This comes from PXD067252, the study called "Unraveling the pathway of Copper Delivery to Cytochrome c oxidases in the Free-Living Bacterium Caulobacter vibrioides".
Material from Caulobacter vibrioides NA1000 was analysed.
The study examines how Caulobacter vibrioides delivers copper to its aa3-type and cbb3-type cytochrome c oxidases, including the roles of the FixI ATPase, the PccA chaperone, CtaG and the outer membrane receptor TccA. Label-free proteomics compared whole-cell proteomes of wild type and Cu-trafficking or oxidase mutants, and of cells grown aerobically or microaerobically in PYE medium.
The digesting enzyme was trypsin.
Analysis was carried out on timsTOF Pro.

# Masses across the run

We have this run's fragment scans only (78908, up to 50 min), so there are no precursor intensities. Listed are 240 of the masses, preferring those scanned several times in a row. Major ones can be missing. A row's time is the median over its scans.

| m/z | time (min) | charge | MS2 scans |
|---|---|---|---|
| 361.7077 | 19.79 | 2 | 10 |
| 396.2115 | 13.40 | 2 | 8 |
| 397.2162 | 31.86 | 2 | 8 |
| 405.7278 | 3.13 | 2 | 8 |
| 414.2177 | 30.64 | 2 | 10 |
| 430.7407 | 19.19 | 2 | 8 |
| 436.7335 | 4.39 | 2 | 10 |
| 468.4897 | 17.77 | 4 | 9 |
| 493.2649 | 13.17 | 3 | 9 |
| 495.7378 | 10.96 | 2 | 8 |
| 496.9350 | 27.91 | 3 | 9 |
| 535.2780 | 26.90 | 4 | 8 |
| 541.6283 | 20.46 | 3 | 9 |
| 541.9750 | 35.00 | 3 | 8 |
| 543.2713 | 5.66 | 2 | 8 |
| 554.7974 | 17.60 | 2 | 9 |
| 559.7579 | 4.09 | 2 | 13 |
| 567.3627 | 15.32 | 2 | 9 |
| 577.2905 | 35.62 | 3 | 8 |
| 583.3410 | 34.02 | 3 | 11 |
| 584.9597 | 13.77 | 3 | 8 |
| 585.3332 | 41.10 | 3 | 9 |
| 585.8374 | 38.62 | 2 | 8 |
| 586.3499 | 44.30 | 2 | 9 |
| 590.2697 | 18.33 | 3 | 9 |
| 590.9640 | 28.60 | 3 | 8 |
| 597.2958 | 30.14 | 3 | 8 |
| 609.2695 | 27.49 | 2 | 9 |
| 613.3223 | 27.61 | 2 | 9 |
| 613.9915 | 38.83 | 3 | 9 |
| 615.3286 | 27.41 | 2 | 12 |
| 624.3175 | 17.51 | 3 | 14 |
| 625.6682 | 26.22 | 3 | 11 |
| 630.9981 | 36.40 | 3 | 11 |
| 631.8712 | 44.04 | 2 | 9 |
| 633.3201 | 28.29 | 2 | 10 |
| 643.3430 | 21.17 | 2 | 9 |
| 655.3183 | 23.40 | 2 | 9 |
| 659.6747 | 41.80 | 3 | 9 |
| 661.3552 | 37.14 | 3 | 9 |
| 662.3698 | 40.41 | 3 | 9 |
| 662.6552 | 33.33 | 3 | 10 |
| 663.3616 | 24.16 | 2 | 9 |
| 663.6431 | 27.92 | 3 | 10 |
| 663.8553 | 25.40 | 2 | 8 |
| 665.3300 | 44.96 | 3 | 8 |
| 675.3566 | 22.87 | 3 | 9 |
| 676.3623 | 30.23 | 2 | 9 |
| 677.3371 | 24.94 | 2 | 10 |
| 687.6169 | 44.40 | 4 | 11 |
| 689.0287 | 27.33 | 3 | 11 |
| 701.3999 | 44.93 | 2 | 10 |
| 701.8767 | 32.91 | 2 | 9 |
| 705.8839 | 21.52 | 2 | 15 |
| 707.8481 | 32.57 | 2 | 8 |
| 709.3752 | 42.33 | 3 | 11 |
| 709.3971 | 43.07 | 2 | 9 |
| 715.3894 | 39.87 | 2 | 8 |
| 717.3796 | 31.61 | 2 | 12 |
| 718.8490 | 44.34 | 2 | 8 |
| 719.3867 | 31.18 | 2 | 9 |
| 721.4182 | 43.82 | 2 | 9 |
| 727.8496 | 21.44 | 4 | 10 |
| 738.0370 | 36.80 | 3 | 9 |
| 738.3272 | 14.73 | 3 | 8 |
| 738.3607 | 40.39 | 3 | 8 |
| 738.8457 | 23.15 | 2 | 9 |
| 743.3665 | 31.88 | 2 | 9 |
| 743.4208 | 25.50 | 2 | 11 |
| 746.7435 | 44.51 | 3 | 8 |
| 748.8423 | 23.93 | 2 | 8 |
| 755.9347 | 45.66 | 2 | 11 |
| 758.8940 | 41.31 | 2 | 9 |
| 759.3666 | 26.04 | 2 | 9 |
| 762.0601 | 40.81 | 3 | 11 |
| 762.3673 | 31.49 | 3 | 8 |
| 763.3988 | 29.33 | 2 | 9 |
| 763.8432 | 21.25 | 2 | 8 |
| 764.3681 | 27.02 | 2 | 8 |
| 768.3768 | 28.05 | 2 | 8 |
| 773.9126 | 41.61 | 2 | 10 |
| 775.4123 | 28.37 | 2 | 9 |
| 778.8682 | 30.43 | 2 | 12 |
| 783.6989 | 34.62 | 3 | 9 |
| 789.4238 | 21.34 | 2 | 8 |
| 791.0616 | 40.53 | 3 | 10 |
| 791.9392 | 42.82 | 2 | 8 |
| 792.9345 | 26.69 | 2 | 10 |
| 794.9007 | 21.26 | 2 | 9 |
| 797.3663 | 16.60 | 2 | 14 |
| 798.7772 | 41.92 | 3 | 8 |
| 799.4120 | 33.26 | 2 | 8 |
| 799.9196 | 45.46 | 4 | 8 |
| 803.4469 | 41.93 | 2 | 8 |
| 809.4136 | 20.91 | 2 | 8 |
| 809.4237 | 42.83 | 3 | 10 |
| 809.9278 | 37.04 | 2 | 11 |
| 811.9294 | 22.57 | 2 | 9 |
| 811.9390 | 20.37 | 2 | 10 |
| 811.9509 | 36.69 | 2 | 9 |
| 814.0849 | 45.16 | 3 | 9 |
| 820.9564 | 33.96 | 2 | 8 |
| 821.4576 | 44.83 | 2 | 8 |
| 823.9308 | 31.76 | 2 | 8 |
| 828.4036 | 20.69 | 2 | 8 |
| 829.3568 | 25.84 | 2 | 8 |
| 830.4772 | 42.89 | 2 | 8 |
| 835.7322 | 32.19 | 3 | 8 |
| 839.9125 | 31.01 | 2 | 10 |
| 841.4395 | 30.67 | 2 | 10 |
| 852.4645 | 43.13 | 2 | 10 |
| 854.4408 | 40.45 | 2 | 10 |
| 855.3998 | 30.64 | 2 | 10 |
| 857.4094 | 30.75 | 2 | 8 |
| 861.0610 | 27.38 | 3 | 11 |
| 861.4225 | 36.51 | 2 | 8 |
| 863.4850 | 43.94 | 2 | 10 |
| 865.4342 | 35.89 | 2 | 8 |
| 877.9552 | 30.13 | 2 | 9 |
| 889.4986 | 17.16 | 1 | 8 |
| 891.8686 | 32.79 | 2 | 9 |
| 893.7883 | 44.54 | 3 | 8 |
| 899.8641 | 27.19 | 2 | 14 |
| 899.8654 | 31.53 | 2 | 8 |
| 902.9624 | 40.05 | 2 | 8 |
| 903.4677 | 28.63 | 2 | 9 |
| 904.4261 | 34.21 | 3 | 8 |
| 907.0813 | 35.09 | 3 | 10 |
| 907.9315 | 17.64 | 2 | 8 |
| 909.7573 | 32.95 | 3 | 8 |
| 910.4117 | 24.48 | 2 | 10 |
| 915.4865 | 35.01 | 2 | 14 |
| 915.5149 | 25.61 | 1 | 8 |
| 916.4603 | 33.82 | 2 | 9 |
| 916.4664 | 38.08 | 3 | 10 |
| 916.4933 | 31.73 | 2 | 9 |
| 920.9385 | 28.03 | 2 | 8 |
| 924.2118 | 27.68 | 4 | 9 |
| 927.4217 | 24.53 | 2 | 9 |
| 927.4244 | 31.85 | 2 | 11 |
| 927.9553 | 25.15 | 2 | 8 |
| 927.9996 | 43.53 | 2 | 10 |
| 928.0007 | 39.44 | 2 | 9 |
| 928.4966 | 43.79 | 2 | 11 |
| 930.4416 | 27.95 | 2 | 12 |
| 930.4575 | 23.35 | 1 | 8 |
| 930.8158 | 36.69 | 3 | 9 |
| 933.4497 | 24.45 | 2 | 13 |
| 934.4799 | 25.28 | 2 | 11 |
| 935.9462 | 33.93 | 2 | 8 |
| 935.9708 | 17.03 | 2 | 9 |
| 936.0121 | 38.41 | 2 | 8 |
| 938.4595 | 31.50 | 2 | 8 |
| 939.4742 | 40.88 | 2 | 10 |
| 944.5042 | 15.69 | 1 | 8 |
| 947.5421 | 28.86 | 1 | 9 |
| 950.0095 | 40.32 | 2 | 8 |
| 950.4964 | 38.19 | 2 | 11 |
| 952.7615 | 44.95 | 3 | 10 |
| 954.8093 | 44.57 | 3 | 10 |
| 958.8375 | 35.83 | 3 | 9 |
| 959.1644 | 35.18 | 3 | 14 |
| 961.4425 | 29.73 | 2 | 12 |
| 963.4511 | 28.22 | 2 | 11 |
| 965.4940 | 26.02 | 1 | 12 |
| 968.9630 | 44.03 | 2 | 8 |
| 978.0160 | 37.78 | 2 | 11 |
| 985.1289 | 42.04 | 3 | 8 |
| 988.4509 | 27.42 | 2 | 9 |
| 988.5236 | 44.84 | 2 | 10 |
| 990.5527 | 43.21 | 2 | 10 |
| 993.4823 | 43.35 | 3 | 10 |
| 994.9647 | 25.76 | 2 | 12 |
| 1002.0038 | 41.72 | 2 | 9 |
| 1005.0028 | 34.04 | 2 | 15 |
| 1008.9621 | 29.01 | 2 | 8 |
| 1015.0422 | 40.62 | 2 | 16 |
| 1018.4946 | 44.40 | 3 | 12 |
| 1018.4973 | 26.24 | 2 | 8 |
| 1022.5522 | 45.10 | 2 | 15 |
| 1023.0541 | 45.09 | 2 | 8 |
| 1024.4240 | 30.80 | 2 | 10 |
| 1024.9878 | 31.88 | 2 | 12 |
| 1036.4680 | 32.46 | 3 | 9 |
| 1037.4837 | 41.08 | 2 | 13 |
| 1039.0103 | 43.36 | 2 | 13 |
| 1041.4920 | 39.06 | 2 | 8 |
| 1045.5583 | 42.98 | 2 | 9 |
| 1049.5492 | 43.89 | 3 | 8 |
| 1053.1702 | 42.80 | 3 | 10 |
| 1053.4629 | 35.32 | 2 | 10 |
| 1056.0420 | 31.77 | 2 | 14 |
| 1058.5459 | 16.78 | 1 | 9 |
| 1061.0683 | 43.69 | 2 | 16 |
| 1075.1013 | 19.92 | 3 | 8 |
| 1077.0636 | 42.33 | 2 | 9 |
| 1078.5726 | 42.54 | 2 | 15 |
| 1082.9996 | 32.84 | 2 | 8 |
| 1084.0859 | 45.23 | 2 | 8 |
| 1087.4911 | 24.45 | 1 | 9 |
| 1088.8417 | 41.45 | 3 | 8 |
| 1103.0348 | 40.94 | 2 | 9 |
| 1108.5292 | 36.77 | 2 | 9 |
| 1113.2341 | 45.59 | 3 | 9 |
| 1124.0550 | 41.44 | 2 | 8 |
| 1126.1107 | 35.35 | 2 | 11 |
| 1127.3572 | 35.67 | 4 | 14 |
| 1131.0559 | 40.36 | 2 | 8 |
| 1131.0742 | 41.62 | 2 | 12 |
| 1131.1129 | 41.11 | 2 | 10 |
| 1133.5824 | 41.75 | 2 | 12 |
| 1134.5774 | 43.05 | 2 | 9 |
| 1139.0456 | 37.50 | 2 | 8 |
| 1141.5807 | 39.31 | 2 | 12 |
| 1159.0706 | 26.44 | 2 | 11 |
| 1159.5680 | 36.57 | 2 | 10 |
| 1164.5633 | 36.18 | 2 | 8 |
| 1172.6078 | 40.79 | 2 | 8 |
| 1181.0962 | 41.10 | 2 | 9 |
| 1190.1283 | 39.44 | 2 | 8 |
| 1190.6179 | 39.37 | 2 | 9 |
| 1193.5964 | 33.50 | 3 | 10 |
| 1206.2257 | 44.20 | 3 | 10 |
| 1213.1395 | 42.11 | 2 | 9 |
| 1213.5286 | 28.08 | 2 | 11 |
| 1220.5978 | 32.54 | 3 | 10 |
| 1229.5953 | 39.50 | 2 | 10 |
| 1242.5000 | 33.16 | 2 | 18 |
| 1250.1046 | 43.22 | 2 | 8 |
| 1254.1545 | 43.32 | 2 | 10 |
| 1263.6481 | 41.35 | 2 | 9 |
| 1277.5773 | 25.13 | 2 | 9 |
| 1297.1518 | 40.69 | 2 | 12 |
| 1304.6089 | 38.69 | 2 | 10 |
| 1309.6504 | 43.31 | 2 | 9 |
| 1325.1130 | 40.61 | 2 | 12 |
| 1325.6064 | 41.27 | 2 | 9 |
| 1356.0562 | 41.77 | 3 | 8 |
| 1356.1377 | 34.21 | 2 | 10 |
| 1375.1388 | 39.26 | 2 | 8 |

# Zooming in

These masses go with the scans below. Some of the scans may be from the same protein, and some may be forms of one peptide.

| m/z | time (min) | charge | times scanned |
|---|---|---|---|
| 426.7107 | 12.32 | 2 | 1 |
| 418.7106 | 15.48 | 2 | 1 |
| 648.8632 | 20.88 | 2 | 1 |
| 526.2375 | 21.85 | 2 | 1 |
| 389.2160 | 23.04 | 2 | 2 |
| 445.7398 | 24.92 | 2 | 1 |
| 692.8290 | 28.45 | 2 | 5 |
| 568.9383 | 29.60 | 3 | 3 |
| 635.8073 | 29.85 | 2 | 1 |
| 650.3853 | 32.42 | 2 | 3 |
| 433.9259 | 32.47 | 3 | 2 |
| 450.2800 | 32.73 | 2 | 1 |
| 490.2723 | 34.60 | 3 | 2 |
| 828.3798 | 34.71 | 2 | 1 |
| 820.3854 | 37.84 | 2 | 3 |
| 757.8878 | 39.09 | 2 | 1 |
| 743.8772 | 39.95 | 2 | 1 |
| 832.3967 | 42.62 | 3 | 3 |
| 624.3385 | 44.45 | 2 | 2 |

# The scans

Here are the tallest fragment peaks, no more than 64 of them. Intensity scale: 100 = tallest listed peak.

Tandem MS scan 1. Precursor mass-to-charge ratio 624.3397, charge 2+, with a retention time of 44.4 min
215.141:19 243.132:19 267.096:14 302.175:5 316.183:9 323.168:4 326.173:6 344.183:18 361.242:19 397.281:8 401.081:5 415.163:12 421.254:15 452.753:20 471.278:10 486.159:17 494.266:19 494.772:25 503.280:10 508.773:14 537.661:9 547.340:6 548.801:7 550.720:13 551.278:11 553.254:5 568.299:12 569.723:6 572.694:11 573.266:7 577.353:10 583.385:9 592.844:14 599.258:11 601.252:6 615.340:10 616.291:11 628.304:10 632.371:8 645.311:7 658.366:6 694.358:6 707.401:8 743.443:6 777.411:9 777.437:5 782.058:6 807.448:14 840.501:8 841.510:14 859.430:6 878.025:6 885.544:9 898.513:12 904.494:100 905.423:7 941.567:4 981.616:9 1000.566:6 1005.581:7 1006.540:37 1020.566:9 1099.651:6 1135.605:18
Assigned peaks: y3 +LTK at 361.242 | y5 +M(+15.99)W at 694.358 | y6 +L at 807.448 | y7 +P at 904.494 | y7 2+ at 452.753 | y8 2+ +T at 503.280 | b2 +IE at 243.132 | b3 +T at 344.183 | y6-CH4SO at 743.443 | y7-CH4SO at 840.501 | y8-CH4SO 2+ at 471.278 | y8-H2O 2+ at 494.266 | y8-NH3 2+ at 494.772 | b3-H2O at 326.173 | a2 at 215.141 | a3 at 316.183 | precursor-H2O 2+ at 615.340
Assignment: IETPLM(+15.99)WLTK
P(correct): 0.99

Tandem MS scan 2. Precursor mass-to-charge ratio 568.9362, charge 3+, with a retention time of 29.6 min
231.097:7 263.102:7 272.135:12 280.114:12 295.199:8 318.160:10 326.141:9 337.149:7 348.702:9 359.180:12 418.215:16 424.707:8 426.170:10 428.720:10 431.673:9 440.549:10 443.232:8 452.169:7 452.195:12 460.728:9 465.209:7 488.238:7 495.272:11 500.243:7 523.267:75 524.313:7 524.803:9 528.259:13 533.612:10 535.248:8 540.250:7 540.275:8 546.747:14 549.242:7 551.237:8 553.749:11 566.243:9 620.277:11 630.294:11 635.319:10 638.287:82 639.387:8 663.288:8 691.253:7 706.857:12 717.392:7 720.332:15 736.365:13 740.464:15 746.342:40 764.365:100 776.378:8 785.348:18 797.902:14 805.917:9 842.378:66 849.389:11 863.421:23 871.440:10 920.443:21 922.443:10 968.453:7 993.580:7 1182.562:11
Assigned peaks: y4 at 523.267 | y5 +D at 638.287 | y6 +F at 785.348 | y7 +G at 842.378 | b6 at 764.365 | b7 +V at 863.421 | b8 +G at 920.443 | b8 2+ at 460.728 | b10 +FD at 1182.562 | y5-H2O at 620.277 | b6-H2O at 746.342 | a6 at 736.365 | internal ET at 231.097 | internal FD at 263.102 | internal DR at 272.135 | internal DRVE at 500.243
Assignment: YDRVETVGFDYGQR
P(correct): 0.90

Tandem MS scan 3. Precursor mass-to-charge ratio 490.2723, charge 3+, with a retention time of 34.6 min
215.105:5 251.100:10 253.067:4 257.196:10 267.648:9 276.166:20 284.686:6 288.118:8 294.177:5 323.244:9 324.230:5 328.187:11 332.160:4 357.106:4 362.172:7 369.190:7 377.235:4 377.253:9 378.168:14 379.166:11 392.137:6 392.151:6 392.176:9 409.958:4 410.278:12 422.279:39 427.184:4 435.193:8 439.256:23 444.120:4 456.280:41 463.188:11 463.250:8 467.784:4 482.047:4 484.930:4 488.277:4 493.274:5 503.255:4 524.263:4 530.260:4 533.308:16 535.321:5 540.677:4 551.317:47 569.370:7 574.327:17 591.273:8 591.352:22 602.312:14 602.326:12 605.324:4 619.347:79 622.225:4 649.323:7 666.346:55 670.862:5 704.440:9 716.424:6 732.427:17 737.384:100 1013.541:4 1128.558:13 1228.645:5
Assigned peaks: nothing assigned
Assignment: unidentified

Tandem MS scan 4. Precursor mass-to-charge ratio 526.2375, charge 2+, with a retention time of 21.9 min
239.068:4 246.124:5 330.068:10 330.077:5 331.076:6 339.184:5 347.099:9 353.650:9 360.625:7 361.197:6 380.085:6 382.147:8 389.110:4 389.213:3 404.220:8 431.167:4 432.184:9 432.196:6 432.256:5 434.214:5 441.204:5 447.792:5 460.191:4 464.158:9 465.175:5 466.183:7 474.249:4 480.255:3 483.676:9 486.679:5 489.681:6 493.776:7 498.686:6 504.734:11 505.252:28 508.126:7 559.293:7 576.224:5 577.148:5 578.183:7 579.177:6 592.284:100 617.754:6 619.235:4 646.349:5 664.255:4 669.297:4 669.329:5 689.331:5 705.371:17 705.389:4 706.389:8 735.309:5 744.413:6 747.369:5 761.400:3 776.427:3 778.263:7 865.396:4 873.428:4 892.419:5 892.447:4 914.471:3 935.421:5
Assigned peaks: y4 at 404.220 | y5 +T at 505.252 | b4 at 432.184
Assignment: NPGYDTAEGK
P(correct): 0.45

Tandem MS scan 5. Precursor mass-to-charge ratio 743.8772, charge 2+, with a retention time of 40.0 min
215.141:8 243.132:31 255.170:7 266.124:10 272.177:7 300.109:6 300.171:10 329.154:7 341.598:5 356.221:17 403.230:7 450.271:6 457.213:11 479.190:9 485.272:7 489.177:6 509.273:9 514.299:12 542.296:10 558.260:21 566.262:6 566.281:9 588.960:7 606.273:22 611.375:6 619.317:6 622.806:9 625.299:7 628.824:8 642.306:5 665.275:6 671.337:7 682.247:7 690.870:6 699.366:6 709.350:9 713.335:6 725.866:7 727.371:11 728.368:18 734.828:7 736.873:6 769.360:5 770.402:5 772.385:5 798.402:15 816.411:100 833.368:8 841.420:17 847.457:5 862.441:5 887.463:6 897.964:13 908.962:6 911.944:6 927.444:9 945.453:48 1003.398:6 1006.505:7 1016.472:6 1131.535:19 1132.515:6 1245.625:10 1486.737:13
Assigned peaks: y6 at 606.273 | y8 +PL at 816.411 | y9 +E at 945.453 | y10 +W at 1131.535 | y10 2+ at 566.262 | y11 2+ +L at 622.806 | b2 +IE at 243.132 | b3 +L at 356.221 | b4 +W at 542.296 | b5 +E at 671.337 | y8-H2O at 798.402 | y9-H2O at 927.444 | a2 at 215.141 | a4 at 514.299 | precursor at 1486.737 | internal LW-CO at 272.177 | internal LW at 300.171 | internal ELWE at 558.260
Assignment: IELWEPLKGDSEA
P(correct): 0.90

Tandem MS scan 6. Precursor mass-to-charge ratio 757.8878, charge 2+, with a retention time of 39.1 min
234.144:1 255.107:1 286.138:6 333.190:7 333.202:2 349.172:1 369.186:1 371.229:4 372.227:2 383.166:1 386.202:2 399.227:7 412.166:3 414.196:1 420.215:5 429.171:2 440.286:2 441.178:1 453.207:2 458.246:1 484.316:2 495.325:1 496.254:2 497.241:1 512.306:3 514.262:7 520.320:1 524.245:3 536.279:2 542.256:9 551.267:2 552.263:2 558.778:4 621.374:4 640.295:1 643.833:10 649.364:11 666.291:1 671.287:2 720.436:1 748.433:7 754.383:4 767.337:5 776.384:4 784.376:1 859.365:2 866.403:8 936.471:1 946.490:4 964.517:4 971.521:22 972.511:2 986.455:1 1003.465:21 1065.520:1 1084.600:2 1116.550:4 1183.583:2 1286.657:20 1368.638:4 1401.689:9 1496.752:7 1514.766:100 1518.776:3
Assigned peaks: nothing assigned
Assignment: unknown

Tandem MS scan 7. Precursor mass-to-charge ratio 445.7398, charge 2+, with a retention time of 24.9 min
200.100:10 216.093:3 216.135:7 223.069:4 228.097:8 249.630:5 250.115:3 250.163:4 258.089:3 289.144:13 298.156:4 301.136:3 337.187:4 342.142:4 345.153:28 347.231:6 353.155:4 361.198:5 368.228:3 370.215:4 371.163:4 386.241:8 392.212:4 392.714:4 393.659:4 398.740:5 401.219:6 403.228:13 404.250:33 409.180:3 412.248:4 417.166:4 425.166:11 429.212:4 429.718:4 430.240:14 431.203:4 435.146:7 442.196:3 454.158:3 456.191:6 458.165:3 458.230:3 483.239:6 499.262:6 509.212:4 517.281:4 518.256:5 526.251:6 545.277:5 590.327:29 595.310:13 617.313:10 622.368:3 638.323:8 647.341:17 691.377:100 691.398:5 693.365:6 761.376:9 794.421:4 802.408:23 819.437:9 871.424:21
Assigned peaks: y3 +LSK at 347.231 | y4 +G at 404.250 | y5 +W at 590.327 | y6 +T at 691.377 | y7 +Q at 819.437 | b2 +AQ at 200.100 | y2-H2O at 216.135 | y4-H2O at 386.241 | y6-H2O 2+ at 337.187 | y7-NH3 at 802.408 | y7-H2O 2+ at 401.219 | b5-H2O at 526.251 | internal TWG at 345.153
Assignment: AQTWGLSK
P(correct): 0.99

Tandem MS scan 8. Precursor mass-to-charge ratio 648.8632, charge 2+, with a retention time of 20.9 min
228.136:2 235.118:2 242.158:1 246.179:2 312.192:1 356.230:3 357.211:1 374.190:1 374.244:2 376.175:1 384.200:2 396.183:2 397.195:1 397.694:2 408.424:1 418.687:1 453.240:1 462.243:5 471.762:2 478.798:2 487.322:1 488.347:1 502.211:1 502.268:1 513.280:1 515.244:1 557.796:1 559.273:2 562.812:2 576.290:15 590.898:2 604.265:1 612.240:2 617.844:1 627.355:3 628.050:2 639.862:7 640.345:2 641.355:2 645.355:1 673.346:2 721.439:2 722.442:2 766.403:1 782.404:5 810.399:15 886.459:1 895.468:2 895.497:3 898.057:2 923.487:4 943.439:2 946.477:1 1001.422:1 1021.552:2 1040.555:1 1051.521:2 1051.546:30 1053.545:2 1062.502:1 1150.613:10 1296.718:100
Assigned peaks: y2 +VK at 246.179 | y3 +Q at 374.244 | y4 +I at 487.322 | y6 +PH at 721.439 | b4 at 462.243 | b5 +N at 576.290 | b6 +P at 673.346 | b7 +H at 810.399 | b8 +I at 923.487 | b9 +Q at 1051.546 | b10 +V at 1150.613 | y3-H2O at 356.230 | y3-NH3 at 357.211 | b5-NH3 at 559.273 | b7-NH3 2+ at 397.195 | b8-H2O 2+ at 453.240 | a7 at 782.404 | a8 at 895.497 | precursor-H2O 2+ at 639.862 | precursor-NH3 2+ at 640.345 | precursor at 1296.718
Assignment: RTFGNPHIQVK
P(correct): 0.99

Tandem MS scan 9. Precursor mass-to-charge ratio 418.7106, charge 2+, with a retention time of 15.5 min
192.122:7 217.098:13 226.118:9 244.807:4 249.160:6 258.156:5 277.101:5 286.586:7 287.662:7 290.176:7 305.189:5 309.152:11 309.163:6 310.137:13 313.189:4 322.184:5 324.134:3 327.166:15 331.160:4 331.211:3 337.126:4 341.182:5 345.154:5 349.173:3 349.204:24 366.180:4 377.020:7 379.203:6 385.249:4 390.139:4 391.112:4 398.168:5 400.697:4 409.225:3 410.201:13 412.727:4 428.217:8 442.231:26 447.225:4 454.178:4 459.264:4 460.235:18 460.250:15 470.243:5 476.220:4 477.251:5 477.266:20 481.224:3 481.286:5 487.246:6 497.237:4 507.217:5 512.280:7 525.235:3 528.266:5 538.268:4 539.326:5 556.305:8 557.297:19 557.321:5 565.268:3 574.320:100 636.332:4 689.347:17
Assigned peaks: y3 +TTK at 349.204 | y4 +Q at 477.266 | y5 +P at 574.320 | y5 2+ at 287.662 | y6 +D at 689.347 | y4-NH3 at 460.235 | y5-H2O at 556.305 | y5-NH3 at 557.297 | precursor-NH3 2+ at 410.201 | internal PQ at 226.118 | internal PQT at 327.166 | internal QTT at 331.160
Assignment: FDPQTTK
P(correct): 0.95

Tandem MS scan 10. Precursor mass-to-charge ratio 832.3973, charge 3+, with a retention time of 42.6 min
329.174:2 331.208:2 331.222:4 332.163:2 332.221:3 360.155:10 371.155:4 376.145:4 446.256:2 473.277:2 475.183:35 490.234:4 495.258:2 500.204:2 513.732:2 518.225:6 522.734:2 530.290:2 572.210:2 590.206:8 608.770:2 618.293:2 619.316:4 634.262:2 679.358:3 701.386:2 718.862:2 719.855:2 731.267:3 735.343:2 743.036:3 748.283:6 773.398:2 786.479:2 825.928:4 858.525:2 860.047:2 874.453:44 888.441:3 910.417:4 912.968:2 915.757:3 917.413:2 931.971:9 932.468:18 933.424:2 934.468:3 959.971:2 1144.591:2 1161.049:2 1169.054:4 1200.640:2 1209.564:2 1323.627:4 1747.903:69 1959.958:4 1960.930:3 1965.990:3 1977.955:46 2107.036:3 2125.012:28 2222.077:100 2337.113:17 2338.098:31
Assigned peaks: y2 +RR at 331.222 | y3 +D at 446.256 | y8 2+ at 495.258 | y11 +GNY at 1323.627 | y12 2+ +L at 718.862 | y14 2+ +TI at 825.928 | y15 +P at 1747.903 | y15 2+ at 874.453 | y16 2+ +D at 931.971 | y17 +D at 1977.955 | y18 +F at 2125.012 | y19 +P at 2222.077 | y20 +D at 2337.113 | y20 2+ at 1169.054 | b4 at 371.155 | b5 +F at 518.225 | b7 +DD at 748.283 | b21 2+ at 1161.049 | y17-H2O at 1959.958 | y17-NH3 at 1960.930 | y18-H2O at 2107.036 | a5 at 490.234 | internal DPF at 360.155 | internal DPFD at 475.183 | y16 2+ M+1 at 932.468 | y20 M+1 at 2338.098
Assignment: SADPFDDPTILGNYLATEEDRR
P(correct): 0.99

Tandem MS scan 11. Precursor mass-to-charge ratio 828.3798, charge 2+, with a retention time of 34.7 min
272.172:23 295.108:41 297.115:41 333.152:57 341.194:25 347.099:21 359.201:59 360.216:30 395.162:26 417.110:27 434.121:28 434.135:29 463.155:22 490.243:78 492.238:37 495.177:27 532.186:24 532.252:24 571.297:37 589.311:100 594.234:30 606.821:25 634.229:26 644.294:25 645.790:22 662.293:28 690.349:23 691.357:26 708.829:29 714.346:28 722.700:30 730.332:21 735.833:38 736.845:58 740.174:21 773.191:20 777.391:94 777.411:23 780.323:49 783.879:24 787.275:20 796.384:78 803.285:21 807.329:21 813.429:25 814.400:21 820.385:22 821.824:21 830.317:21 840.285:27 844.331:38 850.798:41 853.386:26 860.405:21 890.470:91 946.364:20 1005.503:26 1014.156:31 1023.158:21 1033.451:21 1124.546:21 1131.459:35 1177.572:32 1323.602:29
Assigned peaks: y2 +PR at 272.172 | y3 +S at 359.201 | y4 +M at 490.243 | y5 +V at 589.311 | y6 +T at 690.349 | y7 +S at 777.391 | y8 +I at 890.470 | y9 +D at 1005.503 | y12 +M(+15.99)NG at 1323.602 | y12 2+ at 662.293 | y13 2+ +F at 735.833 | b3 +NAF at 333.152 | b5 +M(+15.99)N at 594.234 | y3-H2O at 341.194 | y5-H2O at 571.297 | b6-NH3 at 634.229 | precursor-CH4SO 2+ at 796.384 | internal M(+15.99)NGD at 434.135
Assignment: NAFM(+15.99)NGDISTVMSPR
P(correct): 0.99

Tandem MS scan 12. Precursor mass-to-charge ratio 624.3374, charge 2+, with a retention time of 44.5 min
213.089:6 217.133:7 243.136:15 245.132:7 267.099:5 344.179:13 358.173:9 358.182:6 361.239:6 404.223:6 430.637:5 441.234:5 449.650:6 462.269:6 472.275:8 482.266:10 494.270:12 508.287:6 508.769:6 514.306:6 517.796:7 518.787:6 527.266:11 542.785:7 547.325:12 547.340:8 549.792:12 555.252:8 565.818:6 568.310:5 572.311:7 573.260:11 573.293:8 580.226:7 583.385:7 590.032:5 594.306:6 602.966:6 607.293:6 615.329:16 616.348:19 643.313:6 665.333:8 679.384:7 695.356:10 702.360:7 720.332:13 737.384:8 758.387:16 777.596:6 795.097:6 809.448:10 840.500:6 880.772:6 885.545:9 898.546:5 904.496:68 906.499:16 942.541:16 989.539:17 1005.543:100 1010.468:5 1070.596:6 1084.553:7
The same precursor as scan 1 and at about the same time. The peaks in common include scan 1's b2, b3, y3 and y7.
Assigned peaks: y3 +LTK at 361.239 | y4 +W at 547.325 | y6 2+ +LM(+15.99) at 404.223 | y7 +P at 904.496 | y8 +T at 1005.543 | b2 +IE at 243.136 | b3 +T at 344.179 | b4 +P at 441.234 | y7-CH4SO at 840.500 | y8-H2O 2+ at 494.270 | precursor-H2O 2+ at 615.329 | internal PLM(+15.99) at 358.182 | internal PLM(+15.99)WLT at 758.387
Assignment: IETPLM(+15.99)WLTK
P(correct): 0.99

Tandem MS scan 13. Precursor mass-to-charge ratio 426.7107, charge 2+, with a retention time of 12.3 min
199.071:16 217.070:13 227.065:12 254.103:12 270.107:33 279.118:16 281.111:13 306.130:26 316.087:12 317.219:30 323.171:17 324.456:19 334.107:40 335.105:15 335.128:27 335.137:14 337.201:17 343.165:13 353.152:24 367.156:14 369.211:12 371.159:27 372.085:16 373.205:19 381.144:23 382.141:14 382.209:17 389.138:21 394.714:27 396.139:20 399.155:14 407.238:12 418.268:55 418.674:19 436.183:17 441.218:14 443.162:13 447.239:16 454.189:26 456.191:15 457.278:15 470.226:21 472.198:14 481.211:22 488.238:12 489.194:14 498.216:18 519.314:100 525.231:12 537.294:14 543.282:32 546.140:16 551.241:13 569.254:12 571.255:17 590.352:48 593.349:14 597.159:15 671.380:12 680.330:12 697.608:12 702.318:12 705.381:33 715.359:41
Assigned peaks: y3 +VAK at 317.219 | y4 +T at 418.268 | y5 +T at 519.314 | y6 +A at 590.352 | y7 +D at 705.381 | b3 +M(+15.99)DA at 334.107 | b2-CH4SO at 199.071 | b3-CH4SO at 270.107 | b4-CH4SO at 371.159 | precursor-CH4SO 2+ at 394.714
Assignment: M(+15.99)DATTVAK
P(correct): 0.99

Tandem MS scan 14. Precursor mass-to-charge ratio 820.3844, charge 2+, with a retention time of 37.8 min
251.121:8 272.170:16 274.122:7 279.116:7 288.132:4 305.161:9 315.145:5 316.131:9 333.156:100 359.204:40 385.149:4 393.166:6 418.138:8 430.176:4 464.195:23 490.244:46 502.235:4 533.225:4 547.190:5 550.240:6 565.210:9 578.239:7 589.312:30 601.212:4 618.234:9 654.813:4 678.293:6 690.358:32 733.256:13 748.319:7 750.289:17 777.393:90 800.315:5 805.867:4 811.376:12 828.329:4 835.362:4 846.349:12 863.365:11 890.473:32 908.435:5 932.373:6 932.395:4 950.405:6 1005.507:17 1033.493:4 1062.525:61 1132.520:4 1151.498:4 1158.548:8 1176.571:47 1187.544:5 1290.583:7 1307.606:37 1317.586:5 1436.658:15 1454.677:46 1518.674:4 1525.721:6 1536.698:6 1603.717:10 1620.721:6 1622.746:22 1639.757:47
Relative to scan 11, the neutral mass is about 15.99 Da lighter. The peaks in common include scan 11's y2, y3, y4, y5, y6, y7, y8 and y9. Shifted by that mass: scan 11's b5 to 578.239, y12 to 1307.606.
Assigned peaks: y2 +PR at 272.170 | y3 +S at 359.204 | y4 +M at 490.244 | y5 +V at 589.312 | y6 +T at 690.358 | y7 +S at 777.393 | y8 +I at 890.473 | y9 +D at 1005.507 | y10 +G at 1062.525 | y11 +N at 1176.571 | y12 +M at 1307.606 | y13 +F at 1454.677 | y14 +A at 1525.721 | b3 +NAF at 333.156 | b4 +M at 464.195 | b5 +N at 578.239 | b7 +GD at 750.289 | b8 +I at 863.365 | b9 +S at 950.405 | y11-H2O at 1158.548 | y12-NH3 at 1290.583 | y13-H2O at 1436.658 | b3-H2O at 315.145 | b3-NH3 at 316.131 | b6-NH3 at 618.234 | b7-NH3 at 733.256 | b8-NH3 at 846.349 | b9-H2O at 932.395 | b11-H2O at 1132.520 | a3 at 305.161 | precursor-H2O 2+ at 811.376 | precursor at 1639.757 | internal FM-CO at 251.121 | internal FM at 279.116 | internal MNGD at 418.138
Assignment: NAFMNGDISTVMSPR
P(correct): 0.99

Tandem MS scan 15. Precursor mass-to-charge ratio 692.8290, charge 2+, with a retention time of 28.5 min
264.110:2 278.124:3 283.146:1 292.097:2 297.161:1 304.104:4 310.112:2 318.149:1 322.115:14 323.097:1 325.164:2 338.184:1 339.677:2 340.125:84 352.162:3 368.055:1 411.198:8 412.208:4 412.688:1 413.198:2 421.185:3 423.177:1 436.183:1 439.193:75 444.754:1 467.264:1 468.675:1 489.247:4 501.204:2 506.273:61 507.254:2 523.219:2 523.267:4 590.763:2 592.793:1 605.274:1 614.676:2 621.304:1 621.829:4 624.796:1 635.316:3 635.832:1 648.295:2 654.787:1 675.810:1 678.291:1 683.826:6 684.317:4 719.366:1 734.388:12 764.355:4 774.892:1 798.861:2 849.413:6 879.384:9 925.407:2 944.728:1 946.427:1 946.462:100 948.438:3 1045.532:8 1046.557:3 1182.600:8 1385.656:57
Assigned peaks: y2 +YR at 338.184 | y4 +PA at 506.273 | y5 +D at 621.304 | y6 +I at 734.388 | y7 +D at 849.413 | y8 +P at 946.462 | y9 +V at 1045.532 | y9 2+ at 523.267 | y10 +H at 1182.600 | y11 2+ +S at 635.316 | b3 +DSH at 340.125 | b4 +V at 439.193 | b7 +PDI at 764.355 | b8 +D at 879.384 | y4-NH3 at 489.247 | b3-H2O at 322.115 | b4-H2O at 421.185 | a4 at 411.198 | precursor-H2O 2+ at 683.826 | precursor-NH3 2+ at 684.317
Assignment: DSHVPDIDPAYR
P(correct): 0.99

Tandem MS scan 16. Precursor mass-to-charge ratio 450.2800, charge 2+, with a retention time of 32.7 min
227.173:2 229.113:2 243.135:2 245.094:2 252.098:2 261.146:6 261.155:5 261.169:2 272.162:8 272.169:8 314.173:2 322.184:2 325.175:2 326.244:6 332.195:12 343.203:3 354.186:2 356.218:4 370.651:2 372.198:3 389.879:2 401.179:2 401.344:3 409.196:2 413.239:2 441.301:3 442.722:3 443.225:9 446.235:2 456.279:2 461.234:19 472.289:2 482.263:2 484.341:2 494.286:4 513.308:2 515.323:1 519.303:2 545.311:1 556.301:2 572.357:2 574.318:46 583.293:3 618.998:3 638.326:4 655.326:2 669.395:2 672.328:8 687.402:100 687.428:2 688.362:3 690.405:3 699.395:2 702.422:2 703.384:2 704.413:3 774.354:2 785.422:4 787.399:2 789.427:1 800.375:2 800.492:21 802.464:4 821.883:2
Assigned peaks: y3 +GGK at 261.155 | y4 +A at 332.195 | y5 +E at 461.234 | y6 +L at 574.318 | y7 +L at 687.402 | y8 +L at 800.492 | b3 +VLL at 326.244 | y5-H2O at 443.225 | y6-H2O at 556.301 | y7-H2O at 669.395 | internal LL at 227.173 | internal LE at 243.135 | internal LEA at 314.173 | internal LLE at 356.218
Assignment: VLLLEAGGK
P(correct): 0.99

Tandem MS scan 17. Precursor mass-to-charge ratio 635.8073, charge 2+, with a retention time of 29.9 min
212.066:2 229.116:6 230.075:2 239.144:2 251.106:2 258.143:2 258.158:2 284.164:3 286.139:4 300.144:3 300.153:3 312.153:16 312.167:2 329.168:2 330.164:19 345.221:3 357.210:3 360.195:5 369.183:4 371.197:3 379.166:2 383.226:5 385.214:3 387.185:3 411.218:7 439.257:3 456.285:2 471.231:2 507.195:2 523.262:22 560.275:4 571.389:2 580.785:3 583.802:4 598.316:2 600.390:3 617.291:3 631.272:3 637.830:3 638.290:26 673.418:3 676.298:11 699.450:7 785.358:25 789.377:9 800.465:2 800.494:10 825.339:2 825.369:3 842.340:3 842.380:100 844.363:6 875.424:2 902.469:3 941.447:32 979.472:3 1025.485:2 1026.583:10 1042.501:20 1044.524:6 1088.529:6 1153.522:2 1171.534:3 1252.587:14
Against scan 2, this peptide measures about 434.19 Da lighter. Shared peaks include scan 2's y4, y5, y6 and y7.
Assigned peaks: y3 +GQR at 360.195 | y4 +Y at 523.262 | y5 +D at 638.290 | y6 +F at 785.358 | y7 +G at 842.380 | y8 +V at 941.447 | y8 2+ at 471.231 | y9 +T at 1042.501 | y10 +E at 1171.534 | b2 +VE at 229.116 | b3 +T at 330.164 | y7-NH3 at 825.339 | y9-NH3 at 1025.485 | y10-H2O at 1153.522 | b3-H2O at 312.153 | b4-H2O at 411.218 | internal TVG at 258.143 | internal ETVG at 387.185
Assignment: VETVGFDYGQR
P(correct): 0.99

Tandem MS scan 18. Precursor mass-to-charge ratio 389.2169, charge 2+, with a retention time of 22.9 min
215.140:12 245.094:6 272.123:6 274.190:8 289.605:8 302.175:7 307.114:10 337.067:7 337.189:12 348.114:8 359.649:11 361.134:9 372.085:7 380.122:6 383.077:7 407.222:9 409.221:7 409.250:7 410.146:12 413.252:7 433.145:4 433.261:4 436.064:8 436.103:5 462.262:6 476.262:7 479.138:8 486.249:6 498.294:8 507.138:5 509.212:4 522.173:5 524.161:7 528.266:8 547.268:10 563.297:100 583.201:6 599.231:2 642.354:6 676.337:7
Assigned peaks: y2 +VR at 274.190 | y4 +AM at 476.262 | y5 +S at 563.297 | b2 +TI at 215.140 | b3 +S at 302.175
Assignment: TISAMVR
P(correct): 0.75

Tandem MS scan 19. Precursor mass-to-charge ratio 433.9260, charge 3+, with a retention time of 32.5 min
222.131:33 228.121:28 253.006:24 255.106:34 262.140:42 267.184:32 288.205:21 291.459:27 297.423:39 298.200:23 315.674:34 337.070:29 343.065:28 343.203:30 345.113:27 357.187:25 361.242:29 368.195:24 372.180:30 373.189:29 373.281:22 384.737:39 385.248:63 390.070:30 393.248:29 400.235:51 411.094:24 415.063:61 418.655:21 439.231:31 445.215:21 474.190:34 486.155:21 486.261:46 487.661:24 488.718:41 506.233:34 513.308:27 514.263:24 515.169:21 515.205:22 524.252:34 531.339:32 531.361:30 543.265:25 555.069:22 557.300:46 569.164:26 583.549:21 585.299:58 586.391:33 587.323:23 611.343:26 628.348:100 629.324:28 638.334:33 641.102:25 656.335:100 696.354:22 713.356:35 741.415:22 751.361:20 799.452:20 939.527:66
Assigned peaks: y3 +LTK at 361.242 | b4 at 514.263 | b5 +A at 585.299 | b6 +A at 656.335 | b9 +IGI at 939.527 | y8-NH3 2+ at 385.248 | b3-NH3 at 368.195 | a5 at 557.300 | internal REA at 357.187
Assignment: IDREAAIGILTK
P(correct): 0.90

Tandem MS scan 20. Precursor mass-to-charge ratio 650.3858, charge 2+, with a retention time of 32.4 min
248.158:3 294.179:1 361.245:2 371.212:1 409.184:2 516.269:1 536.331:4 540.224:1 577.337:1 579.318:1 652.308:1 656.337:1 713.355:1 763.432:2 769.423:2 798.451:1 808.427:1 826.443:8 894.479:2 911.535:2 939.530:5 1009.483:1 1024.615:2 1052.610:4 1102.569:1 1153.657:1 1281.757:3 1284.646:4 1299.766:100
The same neutral mass as scan 19, in a different charge state and at about the same time. Shared peaks include that scan's b6, b9 and y3.
Assigned peaks: y2 +TK at 248.158 | y3 +L at 361.245 | y10 2+ at 536.331 | b6 at 656.337 | b7 +I at 769.423 | b8 +G at 826.443 | b9 +I at 939.530 | b10 +L at 1052.610 | b11 +T at 1153.657 | b11 2+ at 577.337 | b8-H2O at 808.427 | a8 at 798.451 | a9 at 911.535 | a10 at 1024.615 | precursor at 1299.766
Assignment: IDREAAIGILTK
P(correct): 0.99

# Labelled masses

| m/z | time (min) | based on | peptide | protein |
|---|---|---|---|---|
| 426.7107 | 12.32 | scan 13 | M(+15.99)DATTVAK | DUF3126 domain-containing protein (A0A0H3C9V5) |
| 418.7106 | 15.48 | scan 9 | FDPQTTK | Cobaltochelatase subunit CobS (A0A0H3CCB1) |
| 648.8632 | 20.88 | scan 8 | RTFGNPHIQVK | DUF3126 domain-containing protein (A0A0H3C9V5) |
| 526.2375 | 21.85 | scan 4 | NPGYDTAEGK (only a guess) | a variant or close relative of Cobaltochelatase subunit CobS (A0A0H3CCB1), if the peptide is right |
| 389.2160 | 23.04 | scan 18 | TISAMVR (uncertain) | Cobaltochelatase subunit CobS (A0A0H3CCB1), if the peptide is right |
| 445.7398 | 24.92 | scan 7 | AQTWGLSK | queC |
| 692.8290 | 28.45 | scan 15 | DSHVPDIDPAYR | Cobaltochelatase subunit CobS (A0A0H3CCB1) |
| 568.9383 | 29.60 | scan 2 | YDRVETVGFDYGQR | queC |
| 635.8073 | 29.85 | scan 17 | VETVGFDYGQR | queC |
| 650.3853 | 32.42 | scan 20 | IDREAAIGILTK | CarD-family transcriptional regulator (A0A0H3C7K7) |
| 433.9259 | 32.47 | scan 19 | IDREAAIGILTK | CarD-family transcriptional regulator (A0A0H3C7K7) |
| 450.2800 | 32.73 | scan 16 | VLLLEAGGK | Choline dehydrogenase (A0A0H3CBD0) |
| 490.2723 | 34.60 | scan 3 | unknown | - |
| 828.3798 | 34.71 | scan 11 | NAFM(+15.99)NGDISTVMSPR | Cobaltochelatase subunit CobS (A0A0H3CCB1) |
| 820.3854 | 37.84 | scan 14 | NAFMNGDISTVMSPR | Cobaltochelatase subunit CobS (A0A0H3CCB1) |
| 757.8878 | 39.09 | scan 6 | unknown | - |
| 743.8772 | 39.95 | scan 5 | IELWEPLKGDSEA | Glyoxalase family protein (A0A0H3CA53) |
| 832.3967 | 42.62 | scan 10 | SADPFDDPTILGNYLATEEDRR | Choline dehydrogenase (A0A0H3CBD0) |
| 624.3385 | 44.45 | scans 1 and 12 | IETPLM(+15.99)WLTK | queC |

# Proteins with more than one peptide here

- Scans 1, 2, 7, 12 and 17: 4 peptides of 7-cyano-7-deazaguanine synthase (queC, B8H3X3). These scans cover residues 30-43 and 166-183 of its 242 residues.
- Scans 8 and 13: 2 peptides of DUF3126 domain-containing protein (CCNA_02732, A0A0H3C9V5). These scans cover residues 1-8 and 15-25 of its 68 residues.
- Scans 9, 11, 14 and 15: 3 peptides of Cobaltochelatase subunit CobS (CCNA_03115, A0A0H3CCB1). These scans cover residues 44-62 and 264-278 of its 336 residues. Scans 4 and 18 may belong here too.
- Scans 10 and 16: 2 peptides of Choline dehydrogenase (CCNA_02725, A0A0H3CBD0). These scans cover residues 32-40 and 400-421 of its 555 residues.